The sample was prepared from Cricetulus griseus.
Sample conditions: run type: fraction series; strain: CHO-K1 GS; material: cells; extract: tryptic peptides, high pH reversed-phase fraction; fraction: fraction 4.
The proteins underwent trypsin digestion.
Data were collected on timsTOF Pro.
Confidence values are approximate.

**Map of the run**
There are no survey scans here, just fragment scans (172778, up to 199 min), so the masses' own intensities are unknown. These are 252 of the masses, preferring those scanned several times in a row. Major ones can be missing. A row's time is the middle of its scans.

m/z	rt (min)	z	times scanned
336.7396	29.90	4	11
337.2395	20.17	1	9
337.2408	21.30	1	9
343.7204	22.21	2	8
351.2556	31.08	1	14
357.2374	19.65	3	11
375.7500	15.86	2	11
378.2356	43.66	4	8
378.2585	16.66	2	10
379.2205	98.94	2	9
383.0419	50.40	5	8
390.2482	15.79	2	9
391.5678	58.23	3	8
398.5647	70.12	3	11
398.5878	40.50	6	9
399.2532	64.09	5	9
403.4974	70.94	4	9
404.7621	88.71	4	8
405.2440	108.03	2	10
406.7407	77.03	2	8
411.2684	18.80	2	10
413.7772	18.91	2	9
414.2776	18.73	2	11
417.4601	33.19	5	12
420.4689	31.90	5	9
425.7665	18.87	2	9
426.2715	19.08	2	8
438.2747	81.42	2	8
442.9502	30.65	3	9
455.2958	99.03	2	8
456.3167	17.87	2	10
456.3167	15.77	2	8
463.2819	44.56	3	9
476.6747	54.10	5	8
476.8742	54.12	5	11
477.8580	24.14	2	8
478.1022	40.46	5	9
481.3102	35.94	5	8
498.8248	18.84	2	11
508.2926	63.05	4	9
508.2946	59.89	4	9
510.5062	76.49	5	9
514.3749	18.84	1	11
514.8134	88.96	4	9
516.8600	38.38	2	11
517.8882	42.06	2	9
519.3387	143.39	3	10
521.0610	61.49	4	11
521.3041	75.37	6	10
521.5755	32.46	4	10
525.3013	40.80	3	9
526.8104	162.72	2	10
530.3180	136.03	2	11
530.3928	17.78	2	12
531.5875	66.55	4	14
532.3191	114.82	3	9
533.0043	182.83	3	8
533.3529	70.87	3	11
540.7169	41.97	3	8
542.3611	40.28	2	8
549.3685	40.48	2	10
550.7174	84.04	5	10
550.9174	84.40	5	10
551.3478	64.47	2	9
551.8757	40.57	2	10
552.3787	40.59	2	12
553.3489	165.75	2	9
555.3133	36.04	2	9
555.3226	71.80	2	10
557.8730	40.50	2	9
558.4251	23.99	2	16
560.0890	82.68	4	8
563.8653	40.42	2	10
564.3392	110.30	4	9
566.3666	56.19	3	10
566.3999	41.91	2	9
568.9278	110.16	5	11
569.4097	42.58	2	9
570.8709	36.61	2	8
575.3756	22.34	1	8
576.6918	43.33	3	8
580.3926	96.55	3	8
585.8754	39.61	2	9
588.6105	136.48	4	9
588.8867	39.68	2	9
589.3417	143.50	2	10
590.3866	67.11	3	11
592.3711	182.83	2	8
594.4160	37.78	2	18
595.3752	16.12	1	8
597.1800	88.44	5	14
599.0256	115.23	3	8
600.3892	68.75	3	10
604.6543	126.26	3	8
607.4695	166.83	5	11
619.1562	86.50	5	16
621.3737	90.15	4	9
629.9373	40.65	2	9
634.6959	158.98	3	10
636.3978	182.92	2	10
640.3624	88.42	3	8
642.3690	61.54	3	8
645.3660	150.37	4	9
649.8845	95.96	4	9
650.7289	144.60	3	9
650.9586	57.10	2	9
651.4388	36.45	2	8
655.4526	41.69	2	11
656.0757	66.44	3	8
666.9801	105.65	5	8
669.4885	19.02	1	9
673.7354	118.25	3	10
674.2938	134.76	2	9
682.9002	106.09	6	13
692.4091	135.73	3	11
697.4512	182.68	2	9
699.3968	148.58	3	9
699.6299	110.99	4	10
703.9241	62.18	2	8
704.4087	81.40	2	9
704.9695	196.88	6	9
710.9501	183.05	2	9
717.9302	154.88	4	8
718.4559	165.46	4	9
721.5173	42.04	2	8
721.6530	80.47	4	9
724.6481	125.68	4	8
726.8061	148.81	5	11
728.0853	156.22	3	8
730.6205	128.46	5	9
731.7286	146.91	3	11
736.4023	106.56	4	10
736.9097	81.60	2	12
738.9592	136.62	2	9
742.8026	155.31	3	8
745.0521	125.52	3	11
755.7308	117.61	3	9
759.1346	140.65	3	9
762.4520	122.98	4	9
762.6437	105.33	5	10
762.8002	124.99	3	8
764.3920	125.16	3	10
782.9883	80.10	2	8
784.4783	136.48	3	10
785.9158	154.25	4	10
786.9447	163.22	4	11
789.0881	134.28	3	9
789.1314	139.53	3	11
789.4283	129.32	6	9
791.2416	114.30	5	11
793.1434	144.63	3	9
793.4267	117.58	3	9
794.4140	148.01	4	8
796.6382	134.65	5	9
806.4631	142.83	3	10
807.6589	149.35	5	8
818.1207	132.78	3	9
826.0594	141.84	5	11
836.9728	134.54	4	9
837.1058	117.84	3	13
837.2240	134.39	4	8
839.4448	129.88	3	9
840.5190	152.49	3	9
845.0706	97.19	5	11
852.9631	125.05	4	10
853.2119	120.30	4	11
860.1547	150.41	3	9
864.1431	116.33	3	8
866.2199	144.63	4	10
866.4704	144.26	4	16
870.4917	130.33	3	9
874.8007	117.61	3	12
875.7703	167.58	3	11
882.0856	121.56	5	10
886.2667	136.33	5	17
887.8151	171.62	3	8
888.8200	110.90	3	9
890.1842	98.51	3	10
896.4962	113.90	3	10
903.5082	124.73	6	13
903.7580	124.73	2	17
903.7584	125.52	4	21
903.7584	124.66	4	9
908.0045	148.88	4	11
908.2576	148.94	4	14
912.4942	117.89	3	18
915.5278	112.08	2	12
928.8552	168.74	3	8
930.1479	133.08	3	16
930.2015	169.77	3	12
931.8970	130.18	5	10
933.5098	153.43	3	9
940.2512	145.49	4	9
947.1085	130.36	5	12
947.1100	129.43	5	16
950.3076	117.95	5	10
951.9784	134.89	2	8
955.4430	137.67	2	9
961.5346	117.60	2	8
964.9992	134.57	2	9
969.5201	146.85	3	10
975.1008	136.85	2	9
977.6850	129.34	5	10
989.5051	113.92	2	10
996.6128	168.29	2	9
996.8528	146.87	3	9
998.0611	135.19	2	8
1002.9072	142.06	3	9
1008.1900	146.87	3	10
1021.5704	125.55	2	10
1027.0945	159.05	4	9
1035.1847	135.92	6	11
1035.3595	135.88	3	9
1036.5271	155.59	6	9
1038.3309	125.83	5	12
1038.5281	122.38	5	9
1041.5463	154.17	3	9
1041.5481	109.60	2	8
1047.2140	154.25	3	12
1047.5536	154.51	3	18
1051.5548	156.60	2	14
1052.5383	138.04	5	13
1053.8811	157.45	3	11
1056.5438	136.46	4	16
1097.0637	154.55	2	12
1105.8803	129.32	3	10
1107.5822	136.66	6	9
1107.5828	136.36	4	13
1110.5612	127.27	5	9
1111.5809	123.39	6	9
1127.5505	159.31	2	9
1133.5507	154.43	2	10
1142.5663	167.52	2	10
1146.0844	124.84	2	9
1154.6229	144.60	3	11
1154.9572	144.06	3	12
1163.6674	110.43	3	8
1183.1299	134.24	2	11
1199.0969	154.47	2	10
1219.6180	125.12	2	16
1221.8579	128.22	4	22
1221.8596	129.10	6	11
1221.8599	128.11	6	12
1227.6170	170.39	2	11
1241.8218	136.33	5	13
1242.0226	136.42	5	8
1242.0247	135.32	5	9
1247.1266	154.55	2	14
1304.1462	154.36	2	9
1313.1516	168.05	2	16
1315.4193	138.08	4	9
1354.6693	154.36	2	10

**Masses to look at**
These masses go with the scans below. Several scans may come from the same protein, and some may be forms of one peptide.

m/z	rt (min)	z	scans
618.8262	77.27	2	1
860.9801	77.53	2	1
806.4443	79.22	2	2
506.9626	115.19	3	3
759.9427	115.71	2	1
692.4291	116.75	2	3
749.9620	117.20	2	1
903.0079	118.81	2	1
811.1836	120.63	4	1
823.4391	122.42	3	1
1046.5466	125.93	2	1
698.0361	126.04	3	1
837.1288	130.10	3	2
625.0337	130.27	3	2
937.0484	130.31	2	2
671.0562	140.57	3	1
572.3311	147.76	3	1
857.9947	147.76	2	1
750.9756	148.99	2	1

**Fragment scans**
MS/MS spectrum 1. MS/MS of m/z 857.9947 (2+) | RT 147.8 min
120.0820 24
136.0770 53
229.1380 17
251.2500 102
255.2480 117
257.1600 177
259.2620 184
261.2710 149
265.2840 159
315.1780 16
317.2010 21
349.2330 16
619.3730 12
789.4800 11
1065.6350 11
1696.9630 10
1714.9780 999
Assigned peaks: 120.0820 [F immonium] | 136.0770 [Y immonium] | 619.3730 [b4] | 789.4800 [b6] | 1065.6350 [b8] | 1714.9780 [parent]
Assignment: (+304.21)-AVGSVAYLLFTNR [very likely]
From: Low-density lipoprotein receptor (LDLR, P35950)

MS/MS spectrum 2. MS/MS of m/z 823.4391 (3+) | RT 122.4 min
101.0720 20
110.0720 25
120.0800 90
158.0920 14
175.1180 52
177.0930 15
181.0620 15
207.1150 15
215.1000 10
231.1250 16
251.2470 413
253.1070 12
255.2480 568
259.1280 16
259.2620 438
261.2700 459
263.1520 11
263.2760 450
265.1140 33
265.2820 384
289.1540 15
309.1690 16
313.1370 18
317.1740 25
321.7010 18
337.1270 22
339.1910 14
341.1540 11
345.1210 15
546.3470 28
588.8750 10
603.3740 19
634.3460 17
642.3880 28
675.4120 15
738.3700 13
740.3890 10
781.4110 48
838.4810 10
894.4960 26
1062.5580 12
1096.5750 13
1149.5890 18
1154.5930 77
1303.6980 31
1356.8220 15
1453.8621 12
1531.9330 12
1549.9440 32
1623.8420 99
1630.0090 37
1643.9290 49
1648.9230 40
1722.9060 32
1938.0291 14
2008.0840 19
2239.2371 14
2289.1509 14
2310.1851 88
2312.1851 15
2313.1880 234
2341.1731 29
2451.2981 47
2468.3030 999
Assigned peaks: no assignments
Assignment: no confident match

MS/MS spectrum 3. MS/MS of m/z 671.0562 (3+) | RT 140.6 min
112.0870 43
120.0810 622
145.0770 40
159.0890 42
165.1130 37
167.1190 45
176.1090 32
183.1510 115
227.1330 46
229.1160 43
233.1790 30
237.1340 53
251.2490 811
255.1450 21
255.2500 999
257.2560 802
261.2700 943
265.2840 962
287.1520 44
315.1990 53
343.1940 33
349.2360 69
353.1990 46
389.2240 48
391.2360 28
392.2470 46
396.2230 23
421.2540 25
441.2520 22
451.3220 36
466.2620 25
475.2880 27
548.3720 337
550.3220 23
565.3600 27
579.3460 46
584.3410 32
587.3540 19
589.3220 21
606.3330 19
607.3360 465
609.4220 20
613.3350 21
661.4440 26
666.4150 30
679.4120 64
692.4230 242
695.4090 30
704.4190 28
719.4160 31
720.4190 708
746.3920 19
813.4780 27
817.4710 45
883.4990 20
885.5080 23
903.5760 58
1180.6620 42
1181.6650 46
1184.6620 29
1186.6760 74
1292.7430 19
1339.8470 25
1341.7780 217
Assigned peaks: 120.0810 [F immonium] | 392.2470 [b1] | 451.3220 [y1] | 466.2620 [int(PPLTG)] | 475.2880 [b2-H2O] | 548.3720 [y2] | 589.3220 [b4-H2O] | 607.3360 [b4] | 613.3350 [int(PPLTGF)] | 679.4120 [y3] | 692.4230 [a5] | 720.4190 [b5] | 817.4710 [b6] | 883.4990 [y5]
Assignment: (+304.21)-STGGLPPLTGFMPK(+304.21) [near certain]
From: NADH-ubiquinone oxidoreductase chain 2 (NADH2, Q27PQ4)

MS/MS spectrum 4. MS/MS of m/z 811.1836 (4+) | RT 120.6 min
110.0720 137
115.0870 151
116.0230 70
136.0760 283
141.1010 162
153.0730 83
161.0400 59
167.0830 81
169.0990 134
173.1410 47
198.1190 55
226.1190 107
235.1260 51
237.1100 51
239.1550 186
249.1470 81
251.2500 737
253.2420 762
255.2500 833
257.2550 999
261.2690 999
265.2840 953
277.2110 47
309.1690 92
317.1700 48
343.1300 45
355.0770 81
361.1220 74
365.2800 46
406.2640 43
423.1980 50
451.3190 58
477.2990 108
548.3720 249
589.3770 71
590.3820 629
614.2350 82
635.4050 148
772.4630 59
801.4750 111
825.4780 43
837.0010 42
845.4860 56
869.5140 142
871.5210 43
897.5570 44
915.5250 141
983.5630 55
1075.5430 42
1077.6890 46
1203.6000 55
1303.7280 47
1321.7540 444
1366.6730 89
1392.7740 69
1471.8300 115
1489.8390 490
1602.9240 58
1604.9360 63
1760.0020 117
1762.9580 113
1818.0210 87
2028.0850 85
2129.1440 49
Assigned peaks: 110.0720 [H immonium] | 136.0760 [Y immonium] | 406.2640 [b1] | 451.3190 [y1] | 477.2990 [b2] | 548.3720 [y2] | 590.3820 [b3] | 614.2350 [int(PNGGC(+57.02)Q)] | 635.4050 [y3] | 772.4630 [y4] | 801.4750 [b5] | 869.5140 [y5] | 915.5250 [b7] | 983.5630 [y6] | 1075.5430 [b8] | 1203.6000 [b9] | 1303.7280 [y9-H2O] | 1321.7540 [y9] | 1366.6730 [b10] | 1471.8300 [y11-H2O] | 1489.8390 [y11] | 1602.9240 [y12] | 1762.9580 [y13]
Assignment: (+304.21)-TALPNGGC(+57.02)QYLC(+57.02)LPAPQINPHSPK(+304.21) [near certain]
From: Low-density lipoprotein receptor (LDLR, P35950)

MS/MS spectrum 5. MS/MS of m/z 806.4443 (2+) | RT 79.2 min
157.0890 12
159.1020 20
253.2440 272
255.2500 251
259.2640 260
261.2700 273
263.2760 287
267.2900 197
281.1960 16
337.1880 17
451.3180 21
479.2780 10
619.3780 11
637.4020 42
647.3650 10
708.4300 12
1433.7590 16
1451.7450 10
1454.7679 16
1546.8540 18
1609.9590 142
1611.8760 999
Assigned peaks: 451.3180 [y1] | 479.2780 [b2] | 637.4020 [y2] | 647.3650 [b4] | 708.4300 [y3] | 1611.8760 [parent]
Assignment: (+304.21)-SSPAC(+57.02)PAWK(+304.21) [very likely]
From: TELO2 interacting protein 2 (Tti2, A0A8C2M6D1)

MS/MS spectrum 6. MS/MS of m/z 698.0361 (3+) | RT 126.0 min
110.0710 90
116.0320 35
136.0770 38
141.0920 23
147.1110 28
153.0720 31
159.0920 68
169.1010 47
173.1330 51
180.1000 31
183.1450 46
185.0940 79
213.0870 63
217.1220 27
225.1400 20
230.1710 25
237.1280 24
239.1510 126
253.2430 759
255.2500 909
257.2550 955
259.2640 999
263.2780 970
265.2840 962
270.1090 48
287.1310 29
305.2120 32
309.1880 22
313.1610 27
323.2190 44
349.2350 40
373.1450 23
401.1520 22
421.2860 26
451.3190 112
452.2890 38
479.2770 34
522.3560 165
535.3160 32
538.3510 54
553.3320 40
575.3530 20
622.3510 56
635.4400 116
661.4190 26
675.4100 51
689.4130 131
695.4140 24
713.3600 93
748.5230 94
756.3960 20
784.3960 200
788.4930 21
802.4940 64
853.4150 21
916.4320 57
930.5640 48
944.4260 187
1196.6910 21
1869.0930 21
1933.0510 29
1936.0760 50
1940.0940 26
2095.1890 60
Assigned peaks: 305.2120 [whole tag] | 451.3190 [y1] | 522.3560 [y2] | 535.3160 [b2-H2O] | 553.3320 [b2] | 635.4400 [y3] | 713.3600 [b3] | 748.5230 [y4] | 784.3960 [b4] | 916.4320 [a5] | 944.4260 [b5]
Assignment: (+304.21)-FTC(+57.02)AC(+57.02)PDGMLLAK(+304.21) [very likely]
From: Low-density lipoprotein receptor (LDLR, P35950)
Likely also present: (+304.21)-SSPLIQFNLLHSK(+304.21) [z=3] - 479.2770 [b2] | 538.3510 [y2] | 675.4100 [y3] | 689.4130 [b4] | 788.4930 [y4] | 802.4940 [b5]

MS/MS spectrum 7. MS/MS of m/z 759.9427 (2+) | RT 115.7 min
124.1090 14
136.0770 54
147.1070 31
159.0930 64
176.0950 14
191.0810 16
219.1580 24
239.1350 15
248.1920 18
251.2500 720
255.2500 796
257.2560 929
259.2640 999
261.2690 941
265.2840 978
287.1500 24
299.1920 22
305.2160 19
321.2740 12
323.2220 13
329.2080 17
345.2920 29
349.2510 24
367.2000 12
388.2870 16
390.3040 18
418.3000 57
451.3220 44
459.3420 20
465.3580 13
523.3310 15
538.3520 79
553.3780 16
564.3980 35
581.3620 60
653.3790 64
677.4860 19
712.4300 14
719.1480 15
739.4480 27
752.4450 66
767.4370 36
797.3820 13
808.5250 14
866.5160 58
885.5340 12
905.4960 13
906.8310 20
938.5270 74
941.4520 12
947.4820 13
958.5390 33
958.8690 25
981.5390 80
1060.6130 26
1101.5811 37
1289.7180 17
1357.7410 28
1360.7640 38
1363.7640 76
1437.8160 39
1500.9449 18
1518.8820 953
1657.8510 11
Assigned peaks: 136.0770 [Y immonium] | 159.0930 [W immonium] | 305.2160 [whole tag] | 390.3040 [a1] | 418.3000 [b1] | 451.3220 [y1] | 538.3520 [y2] | 581.3620 [b2] | 653.3790 [y3] | 739.4480 [a3] | 752.4450 [y4] | 767.4370 [b3] | 866.5160 [b4] | 938.5270 [y5] | 981.5390 [b5] | 1101.5811 [y6] | 1518.8820 [parent]
Assignment: (+304.21)-LYWVDSK(+304.21) [very likely]
From: Low-density lipoprotein receptor (LDLR, P35950)

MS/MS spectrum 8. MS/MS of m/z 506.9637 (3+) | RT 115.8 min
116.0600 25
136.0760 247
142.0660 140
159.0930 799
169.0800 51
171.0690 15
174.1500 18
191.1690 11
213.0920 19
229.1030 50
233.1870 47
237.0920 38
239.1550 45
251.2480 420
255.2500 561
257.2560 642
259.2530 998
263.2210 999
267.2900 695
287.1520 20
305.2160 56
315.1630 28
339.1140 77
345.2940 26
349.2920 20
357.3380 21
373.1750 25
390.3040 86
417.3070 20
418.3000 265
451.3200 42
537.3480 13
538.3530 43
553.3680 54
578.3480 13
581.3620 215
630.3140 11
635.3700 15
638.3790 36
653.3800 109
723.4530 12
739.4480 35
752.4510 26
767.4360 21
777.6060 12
Same neutral mass as scan 7, at another charge and at about the same time. Recurring here: scan 7's b1, b2, b3, y1, y2, y3 and y4.
Assigned peaks: 136.0760 [Y immonium] | 159.0930 [W immonium] | 305.2160 [whole tag] | 390.3040 [a1] | 418.3000 [b1] | 451.3200 [y1] | 538.3530 [y2] | 553.3680 [a2] | 581.3620 [b2] | 635.3700 [y3-H2O] | 653.3800 [y3] | 739.4480 [a3] | 752.4510 [y4] | 767.4360 [b3]
Assignment: (+304.21)-LYWVDSK(+304.21) [near certain]
From: Low-density lipoprotein receptor (LDLR, P35950)

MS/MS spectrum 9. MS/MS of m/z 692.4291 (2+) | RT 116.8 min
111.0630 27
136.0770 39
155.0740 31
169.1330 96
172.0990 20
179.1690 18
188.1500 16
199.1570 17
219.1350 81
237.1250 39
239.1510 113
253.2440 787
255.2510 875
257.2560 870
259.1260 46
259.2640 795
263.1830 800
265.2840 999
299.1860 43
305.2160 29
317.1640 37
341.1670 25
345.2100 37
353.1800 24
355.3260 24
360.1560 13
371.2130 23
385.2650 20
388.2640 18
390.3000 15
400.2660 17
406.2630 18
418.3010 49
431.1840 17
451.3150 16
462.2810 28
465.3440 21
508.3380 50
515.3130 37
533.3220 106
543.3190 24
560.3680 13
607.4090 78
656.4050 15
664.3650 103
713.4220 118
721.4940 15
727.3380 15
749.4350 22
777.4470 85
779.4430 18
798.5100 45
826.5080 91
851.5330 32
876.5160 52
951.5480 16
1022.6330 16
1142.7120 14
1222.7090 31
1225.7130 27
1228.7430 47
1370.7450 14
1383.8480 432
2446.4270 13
Assigned peaks: 305.2160 [whole tag] | 390.3000 [a1] | 418.3010 [b1] | 451.3150 [y1] | 508.3380 [y2] | 515.3130 [b2-H2O] | 533.3220 [b2] | 607.4090 [y3] | 664.3650 [b3] | 777.4470 [b4] | 851.5330 [y5] | 876.5160 [b5] | 1383.8480 [parent]
Assignment: (+304.21)-IDMIVGK(+304.21) [long shot] / (+304.21)-LDMLVGK(+304.21) [long shot]
From: Profilin (Pfn2, A0A061IKS9), if the peptide is right

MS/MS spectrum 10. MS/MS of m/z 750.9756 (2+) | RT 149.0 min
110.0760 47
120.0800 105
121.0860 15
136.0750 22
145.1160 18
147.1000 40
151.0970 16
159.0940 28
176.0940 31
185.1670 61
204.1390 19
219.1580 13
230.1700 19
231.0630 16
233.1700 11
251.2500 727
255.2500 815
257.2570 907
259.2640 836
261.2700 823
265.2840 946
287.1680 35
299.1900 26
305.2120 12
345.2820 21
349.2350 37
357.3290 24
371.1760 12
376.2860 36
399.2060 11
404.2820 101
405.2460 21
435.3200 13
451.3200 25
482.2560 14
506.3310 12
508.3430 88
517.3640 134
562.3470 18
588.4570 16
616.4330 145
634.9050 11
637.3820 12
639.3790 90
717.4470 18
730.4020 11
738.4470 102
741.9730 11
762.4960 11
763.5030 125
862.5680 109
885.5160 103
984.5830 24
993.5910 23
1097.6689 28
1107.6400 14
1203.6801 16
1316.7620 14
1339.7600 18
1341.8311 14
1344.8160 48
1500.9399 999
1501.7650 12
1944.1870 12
Assigned peaks: 120.0800 [F immonium] | 305.2120 [whole tag] | 376.2860 [a1] | 404.2820 [b1] | 451.3200 [y1] | 508.3430 [y2] | 517.3640 [b2] | 616.4330 [b3] | 639.3790 [y3] | 738.4470 [y4] | 741.9730 [parent-H2O++] | 763.5030 [b4] | 862.5680 [b5] | 885.5160 [y5] | 984.5830 [y6] | 1097.6689 [y7] | 1500.9399 [parent]
Assignment: (+304.21)-VLVFVMGK(+304.21) [near certain]
From: Profilin (Pfn2, A0A061IKS9)

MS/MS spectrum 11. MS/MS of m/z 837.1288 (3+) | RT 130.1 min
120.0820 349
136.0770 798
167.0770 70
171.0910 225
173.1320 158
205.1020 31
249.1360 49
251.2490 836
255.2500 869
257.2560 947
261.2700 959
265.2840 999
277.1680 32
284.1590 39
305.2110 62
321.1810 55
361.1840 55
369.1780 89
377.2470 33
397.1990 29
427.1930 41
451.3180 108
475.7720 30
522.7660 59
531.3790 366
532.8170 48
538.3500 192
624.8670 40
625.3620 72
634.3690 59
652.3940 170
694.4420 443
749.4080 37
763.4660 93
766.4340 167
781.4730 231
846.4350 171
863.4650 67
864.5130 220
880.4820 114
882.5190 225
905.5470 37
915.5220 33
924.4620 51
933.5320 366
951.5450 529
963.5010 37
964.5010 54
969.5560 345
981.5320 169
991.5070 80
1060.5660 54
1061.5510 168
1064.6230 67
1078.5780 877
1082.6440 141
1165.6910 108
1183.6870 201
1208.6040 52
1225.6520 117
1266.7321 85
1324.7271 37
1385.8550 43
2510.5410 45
Assigned peaks: 120.0820 [F immonium] | 136.0770 [Y immonium] | 305.2110 [whole tag] | 427.1930 [int(PTNN)] | 451.3180 [y1] | 531.3790 [b2] | 538.3500 [y2] | 652.3940 [y3] | 694.4420 [b3] | 749.4080 [y4-NH3] | 763.4660 [b4-H2O] | 766.4340 [y4] | 781.4730 [b4] | 863.4650 [y5-NH3] | 864.5130 [b5-H2O] | 880.4820 [y5] | 882.5190 [b5] | 951.5450 [b6-H2O] | 963.5010 [y6-H2O] | 964.5010 [y6-NH3] | 969.5560 [b6] | 981.5320 [y6] | 1060.5660 [y7-H2O] | 1061.5510 [y7-NH3] | 1064.6230 [b7-H2O] | 1078.5780 [y7] | 1082.6440 [b7] | 1165.6910 [b8-H2O] | 1183.6870 [b8] | 1208.6040 [y8-NH3] | 1225.6520 [y8] | 1266.7321 [b9-H2O]
Assignment: (+304.21)-LIYSTSLTTFPTNNNSK(+304.21) [near certain]
From: NADH-ubiquinone oxidoreductase chain 2 (NADH2, Q27PQ4)

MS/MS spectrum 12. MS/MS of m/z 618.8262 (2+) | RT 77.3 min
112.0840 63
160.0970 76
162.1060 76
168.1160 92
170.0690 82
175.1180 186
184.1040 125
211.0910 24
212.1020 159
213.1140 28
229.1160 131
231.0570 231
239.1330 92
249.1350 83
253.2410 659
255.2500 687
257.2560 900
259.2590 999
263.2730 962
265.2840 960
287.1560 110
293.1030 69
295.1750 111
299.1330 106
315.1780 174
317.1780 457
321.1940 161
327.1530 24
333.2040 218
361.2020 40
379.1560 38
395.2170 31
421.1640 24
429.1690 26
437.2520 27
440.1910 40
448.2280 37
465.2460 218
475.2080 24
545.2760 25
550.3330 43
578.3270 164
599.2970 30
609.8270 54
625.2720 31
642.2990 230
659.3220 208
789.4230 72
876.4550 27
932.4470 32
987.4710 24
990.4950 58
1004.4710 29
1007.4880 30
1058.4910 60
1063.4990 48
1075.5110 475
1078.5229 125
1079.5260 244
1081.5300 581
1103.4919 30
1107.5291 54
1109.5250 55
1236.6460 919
Assigned peaks: 175.1180 [y1] | 361.2020 [y2] | 437.2520 [a1] | 448.2280 [y3] | 465.2460 [b1] | 550.3330 [a2] | 578.3270 [b2] | 609.8270 [parent-H2O++] | 642.2990 [y5-NH3] | 659.3220 [y5] | 789.4230 [b4] | 876.4550 [b5] | 1236.6460 [parent]
Assignment: (+304.21)-C(+57.02)IPNSWR [very likely]
From: Low-density lipoprotein receptor (LDLR, P35950)

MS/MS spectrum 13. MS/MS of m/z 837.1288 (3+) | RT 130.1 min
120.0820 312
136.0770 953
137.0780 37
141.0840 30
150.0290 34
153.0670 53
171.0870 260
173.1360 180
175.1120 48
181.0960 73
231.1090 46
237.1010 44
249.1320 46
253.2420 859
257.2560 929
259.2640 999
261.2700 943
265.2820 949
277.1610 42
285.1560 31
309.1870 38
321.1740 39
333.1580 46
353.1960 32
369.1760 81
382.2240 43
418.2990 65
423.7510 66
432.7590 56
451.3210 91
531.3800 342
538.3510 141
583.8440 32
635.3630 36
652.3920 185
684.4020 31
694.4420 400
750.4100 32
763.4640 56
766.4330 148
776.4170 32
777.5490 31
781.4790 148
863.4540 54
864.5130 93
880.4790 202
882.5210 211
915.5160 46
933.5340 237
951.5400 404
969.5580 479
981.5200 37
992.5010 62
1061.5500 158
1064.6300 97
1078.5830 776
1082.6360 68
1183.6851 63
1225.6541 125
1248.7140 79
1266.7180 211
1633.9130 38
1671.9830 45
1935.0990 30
Same precursor as scan 11 and at about the same time. Shared peaks include that scan's y1, y2, y3, y4, y5, y6, y7 and y8.
Assigned peaks: 120.0820 [F immonium] | 136.0770 [Y immonium] | 418.2990 [b1] | 451.3210 [y1] | 531.3800 [b2] | 538.3510 [y2] | 635.3630 [y3-NH3] | 652.3920 [y3] | 694.4420 [b3] | 763.4640 [b4-H2O] | 766.4330 [y4] | 781.4790 [b4] | 863.4540 [y5-NH3] | 864.5130 [b5-H2O] | 880.4790 [y5] | 882.5210 [b5] | 951.5400 [b6-H2O] | 969.5580 [b6] | 981.5200 [y6] | 1061.5500 [y7-NH3] | 1064.6300 [b7-H2O] | 1078.5830 [y7] | 1082.6360 [b7] | 1183.6851 [b8] | 1225.6541 [y8] | 1266.7180 [b9-H2O]
Assignment: (+304.21)-LIYSTSLTTFPTNNNSK(+304.21) [near certain]
From: NADH-ubiquinone oxidoreductase chain 2 (NADH2, Q27PQ4)

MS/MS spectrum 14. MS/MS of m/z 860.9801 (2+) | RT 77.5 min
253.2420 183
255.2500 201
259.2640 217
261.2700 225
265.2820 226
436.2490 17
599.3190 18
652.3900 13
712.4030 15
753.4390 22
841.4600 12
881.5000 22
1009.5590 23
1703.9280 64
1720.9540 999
Assigned peaks: 436.2490 [b1] | 599.3190 [b2] | 652.3900 [y3] | 712.4030 [b3] | 753.4390 [y4] | 881.5000 [y5] | 1009.5590 [y6] | 1720.9540 [parent]
Assignment: (+304.21)-MYIQQTSNK(+304.21) [very likely]
From: NADH-ubiquinone oxidoreductase chain 2 (NADH2, Q27PQ4)

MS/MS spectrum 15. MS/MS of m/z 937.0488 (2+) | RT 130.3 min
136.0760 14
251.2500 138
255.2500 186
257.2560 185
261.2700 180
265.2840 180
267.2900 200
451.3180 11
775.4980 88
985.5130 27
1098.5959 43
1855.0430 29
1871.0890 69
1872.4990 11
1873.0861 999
Assigned peaks: 136.0760 [Y immonium] | 451.3180 [y1] | 775.4980 [y4] | 985.5130 [b6] | 1098.5959 [b7] | 1873.0861 [parent]
Assignment: (+304.21)-SEYTSLIPNLK(+304.21) [very likely]
From: Low-density lipoprotein receptor (LDLR, P35950)

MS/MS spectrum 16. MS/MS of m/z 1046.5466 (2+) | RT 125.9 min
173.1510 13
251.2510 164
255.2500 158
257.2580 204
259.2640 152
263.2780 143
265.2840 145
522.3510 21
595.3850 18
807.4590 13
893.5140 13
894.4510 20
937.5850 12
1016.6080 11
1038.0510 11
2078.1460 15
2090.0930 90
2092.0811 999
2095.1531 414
Assigned peaks: 522.3510 [y2] | 1038.0510 [parent-NH3++] | 2092.0811 [parent]
Assignment: (+304.21)-FTC(+57.02)AC(+57.02)PDGMLLAK(+304.21) [toss-up]
From: Low-density lipoprotein receptor (LDLR, P35950), if the peptide is right

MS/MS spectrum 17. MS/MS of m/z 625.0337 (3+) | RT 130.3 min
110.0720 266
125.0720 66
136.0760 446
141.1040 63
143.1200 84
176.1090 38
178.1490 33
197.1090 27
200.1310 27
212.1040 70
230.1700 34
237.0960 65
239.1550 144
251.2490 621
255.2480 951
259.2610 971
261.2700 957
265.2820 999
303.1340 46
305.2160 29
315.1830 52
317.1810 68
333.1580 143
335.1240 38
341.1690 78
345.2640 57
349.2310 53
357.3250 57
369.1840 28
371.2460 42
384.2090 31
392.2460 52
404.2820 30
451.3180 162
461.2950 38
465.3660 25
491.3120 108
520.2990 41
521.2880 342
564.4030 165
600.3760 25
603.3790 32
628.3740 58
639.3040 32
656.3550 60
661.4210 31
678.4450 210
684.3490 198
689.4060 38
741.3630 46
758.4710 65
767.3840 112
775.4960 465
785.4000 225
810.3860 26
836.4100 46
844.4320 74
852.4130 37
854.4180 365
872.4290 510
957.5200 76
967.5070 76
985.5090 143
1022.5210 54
Same neutral mass as scan 15, in a different charge state and at about the same time. Recurring here: that scan's b6, y1 and y4.
Assigned peaks: 136.0760 [Y immonium] | 305.2160 [whole tag] | 392.2460 [b1] | 451.3180 [y1] | 521.2880 [b2] | 564.4030 [y2] | 656.3550 [a3] | 661.4210 [y3-NH3] | 678.4450 [y3] | 684.3490 [b3] | 758.4710 [y4-NH3] | 767.3840 [b4-H2O] | 775.4960 [y4] | 785.4000 [b4] | 844.4320 [a5] | 854.4180 [b5-H2O] | 872.4290 [b5] | 957.5200 [a6] | 967.5070 [b6-H2O] | 985.5090 [b6]
Assignment: (+304.21)-SEYTSLIPNLK(+304.21) [near certain]
From: Low-density lipoprotein receptor (LDLR, P35950)
Likely also present: (+304.21)-VSHLLGINVTDFTR [z=3] - 491.3120 [b2] | 628.3740 [b3] | 639.3040 [y5] | 852.4130 [y7] | 1022.5210 [y9]

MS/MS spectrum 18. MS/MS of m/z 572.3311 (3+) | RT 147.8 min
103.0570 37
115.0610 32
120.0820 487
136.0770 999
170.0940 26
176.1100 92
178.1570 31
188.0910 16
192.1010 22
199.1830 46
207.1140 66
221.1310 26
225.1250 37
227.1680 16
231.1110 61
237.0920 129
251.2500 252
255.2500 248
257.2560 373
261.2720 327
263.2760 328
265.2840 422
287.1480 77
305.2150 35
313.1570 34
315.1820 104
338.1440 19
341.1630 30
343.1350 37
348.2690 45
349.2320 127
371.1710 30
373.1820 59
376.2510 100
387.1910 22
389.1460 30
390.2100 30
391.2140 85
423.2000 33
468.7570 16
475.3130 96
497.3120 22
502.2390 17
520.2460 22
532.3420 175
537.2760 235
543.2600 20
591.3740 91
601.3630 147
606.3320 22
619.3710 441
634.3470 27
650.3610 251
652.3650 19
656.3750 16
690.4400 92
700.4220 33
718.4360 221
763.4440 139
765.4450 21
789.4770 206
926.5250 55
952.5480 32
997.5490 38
Assigned peaks: 120.0820 [F immonium] | 136.0770 [Y immonium] | 305.2150 [whole tag] | 373.1820 [y3-NH3] | 376.2510 [b1] | 390.2100 [y3] | 475.3130 [b2] | 520.2460 [y4-NH3] | 532.3420 [b3] | 537.2760 [y4] | 591.3740 [a4] | 601.3630 [b4-H2O] | 619.3710 [b4] | 650.3610 [y5] | 700.4220 [b5-H2O] | 718.4360 [b5] | 763.4440 [y6] | 789.4770 [b6] | 952.5480 [b7] | 997.5490 [y8]
Assignment: (+304.21)-AVGSVAYLLFTNR [near certain]
From: Low-density lipoprotein receptor (LDLR, P35950)

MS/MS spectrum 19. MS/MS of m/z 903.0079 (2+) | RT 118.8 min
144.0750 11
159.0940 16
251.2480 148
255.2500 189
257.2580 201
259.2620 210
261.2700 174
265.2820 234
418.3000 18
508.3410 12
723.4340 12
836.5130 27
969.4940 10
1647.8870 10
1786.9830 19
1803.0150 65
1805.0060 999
Assigned peaks: 159.0940 [W immonium] | 418.3000 [b1] | 508.3410 [y2] | 723.4340 [y4] | 836.5130 [y5] | 969.4940 [b5] | 1805.0060 [parent]
Assignment: (+304.21)-IYWSDLSQGK(+304.21) [very likely]
From: Low-density lipoprotein receptor (LDLR, P35950)

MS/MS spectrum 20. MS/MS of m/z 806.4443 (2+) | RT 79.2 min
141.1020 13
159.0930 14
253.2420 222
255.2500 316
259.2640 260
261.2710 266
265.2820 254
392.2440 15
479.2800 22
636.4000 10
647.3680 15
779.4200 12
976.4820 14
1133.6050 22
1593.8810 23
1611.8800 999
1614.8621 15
Assigned peaks: 159.0930 [W immonium] | 392.2440 [b1] | 479.2800 [b2] | 647.3680 [b4] | 1133.6050 [y7] | 1611.8800 [parent]
Assignment: (+304.21)-SSPAC(+57.02)PAWK(+304.21) [very likely]
From: TELO2 interacting protein 2 (Tti2, A0A8C2M6D1)

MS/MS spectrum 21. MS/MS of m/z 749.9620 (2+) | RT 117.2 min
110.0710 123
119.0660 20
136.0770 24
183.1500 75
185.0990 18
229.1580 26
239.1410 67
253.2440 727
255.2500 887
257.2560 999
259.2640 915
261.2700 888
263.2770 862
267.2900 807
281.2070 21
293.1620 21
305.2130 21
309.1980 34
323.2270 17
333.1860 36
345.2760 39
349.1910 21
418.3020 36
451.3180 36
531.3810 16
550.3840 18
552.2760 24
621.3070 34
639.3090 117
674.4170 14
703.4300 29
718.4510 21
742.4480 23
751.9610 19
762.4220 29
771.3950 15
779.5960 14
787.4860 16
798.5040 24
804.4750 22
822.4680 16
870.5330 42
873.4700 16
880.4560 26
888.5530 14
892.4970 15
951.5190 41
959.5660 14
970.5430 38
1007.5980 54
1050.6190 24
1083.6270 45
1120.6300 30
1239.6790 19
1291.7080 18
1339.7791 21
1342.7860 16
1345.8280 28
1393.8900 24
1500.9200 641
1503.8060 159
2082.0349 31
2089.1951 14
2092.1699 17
Assigned peaks: no assignments
Assignment: no peptide assigned

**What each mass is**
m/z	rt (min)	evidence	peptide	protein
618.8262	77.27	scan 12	(+304.21)-C(+57.02)IPNSWR	LDLR
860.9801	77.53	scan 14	(+304.21)-MYIQQTSNK(+304.21)	NADH2
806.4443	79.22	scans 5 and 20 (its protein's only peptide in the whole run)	(+304.21)-SSPAC(+57.02)PAWK(+304.21)	Tti2 (rests on one peptide)
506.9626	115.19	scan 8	(+304.21)-LYWVDSK(+304.21)	LDLR
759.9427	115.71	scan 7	(+304.21)-LYWVDSK(+304.21)	LDLR
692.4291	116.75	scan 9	(+304.21)-IDMIVGK(+304.21) (only a guess)	Pfn2, if the peptide is right
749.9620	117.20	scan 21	unassigned	-
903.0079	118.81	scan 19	(+304.21)-IYWSDLSQGK(+304.21)	LDLR
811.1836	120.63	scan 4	(+304.21)-TALPNGGC(+57.02)QYLC(+57.02)LPAPQINPHSPK(+304.21)	LDLR
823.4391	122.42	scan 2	unassigned	-
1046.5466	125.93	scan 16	(+304.21)-FTC(+57.02)AC(+57.02)PDGMLLAK(+304.21) (uncertain)	LDLR, if the peptide is right
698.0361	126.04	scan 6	(+304.21)-FTC(+57.02)AC(+57.02)PDGMLLAK(+304.21)	LDLR
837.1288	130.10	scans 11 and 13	(+304.21)-LIYSTSLTTFPTNNNSK(+304.21)	NADH2
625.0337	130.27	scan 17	(+304.21)-SEYTSLIPNLK(+304.21)	LDLR
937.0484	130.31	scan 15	(+304.21)-SEYTSLIPNLK(+304.21)	LDLR
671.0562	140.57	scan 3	(+304.21)-STGGLPPLTGFMPK(+304.21)	NADH2
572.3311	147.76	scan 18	(+304.21)-AVGSVAYLLFTNR	LDLR
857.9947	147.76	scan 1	(+304.21)-AVGSVAYLLFTNR	LDLR
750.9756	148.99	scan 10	(+304.21)-VLVFVMGK(+304.21)	Pfn2

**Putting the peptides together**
- Scans 1, 4, 6, 7, 8, 12, 15, 17, 18 and 19: 7 peptides of Low-density lipoprotein receptor (LDLR, P35950). These scans cover residues 82-88, 395-407, 418-428, 442-451, 575-581 and 670-706 of its 862 residues. Scan 16 may belong here too.
- Scans 3, 11, 13 and 14: 3 peptides of NADH-ubiquinone oxidoreductase chain 2 (NADH2, Q27PQ4). These scans cover residues 250-263 and 296-321 of its 344 residues.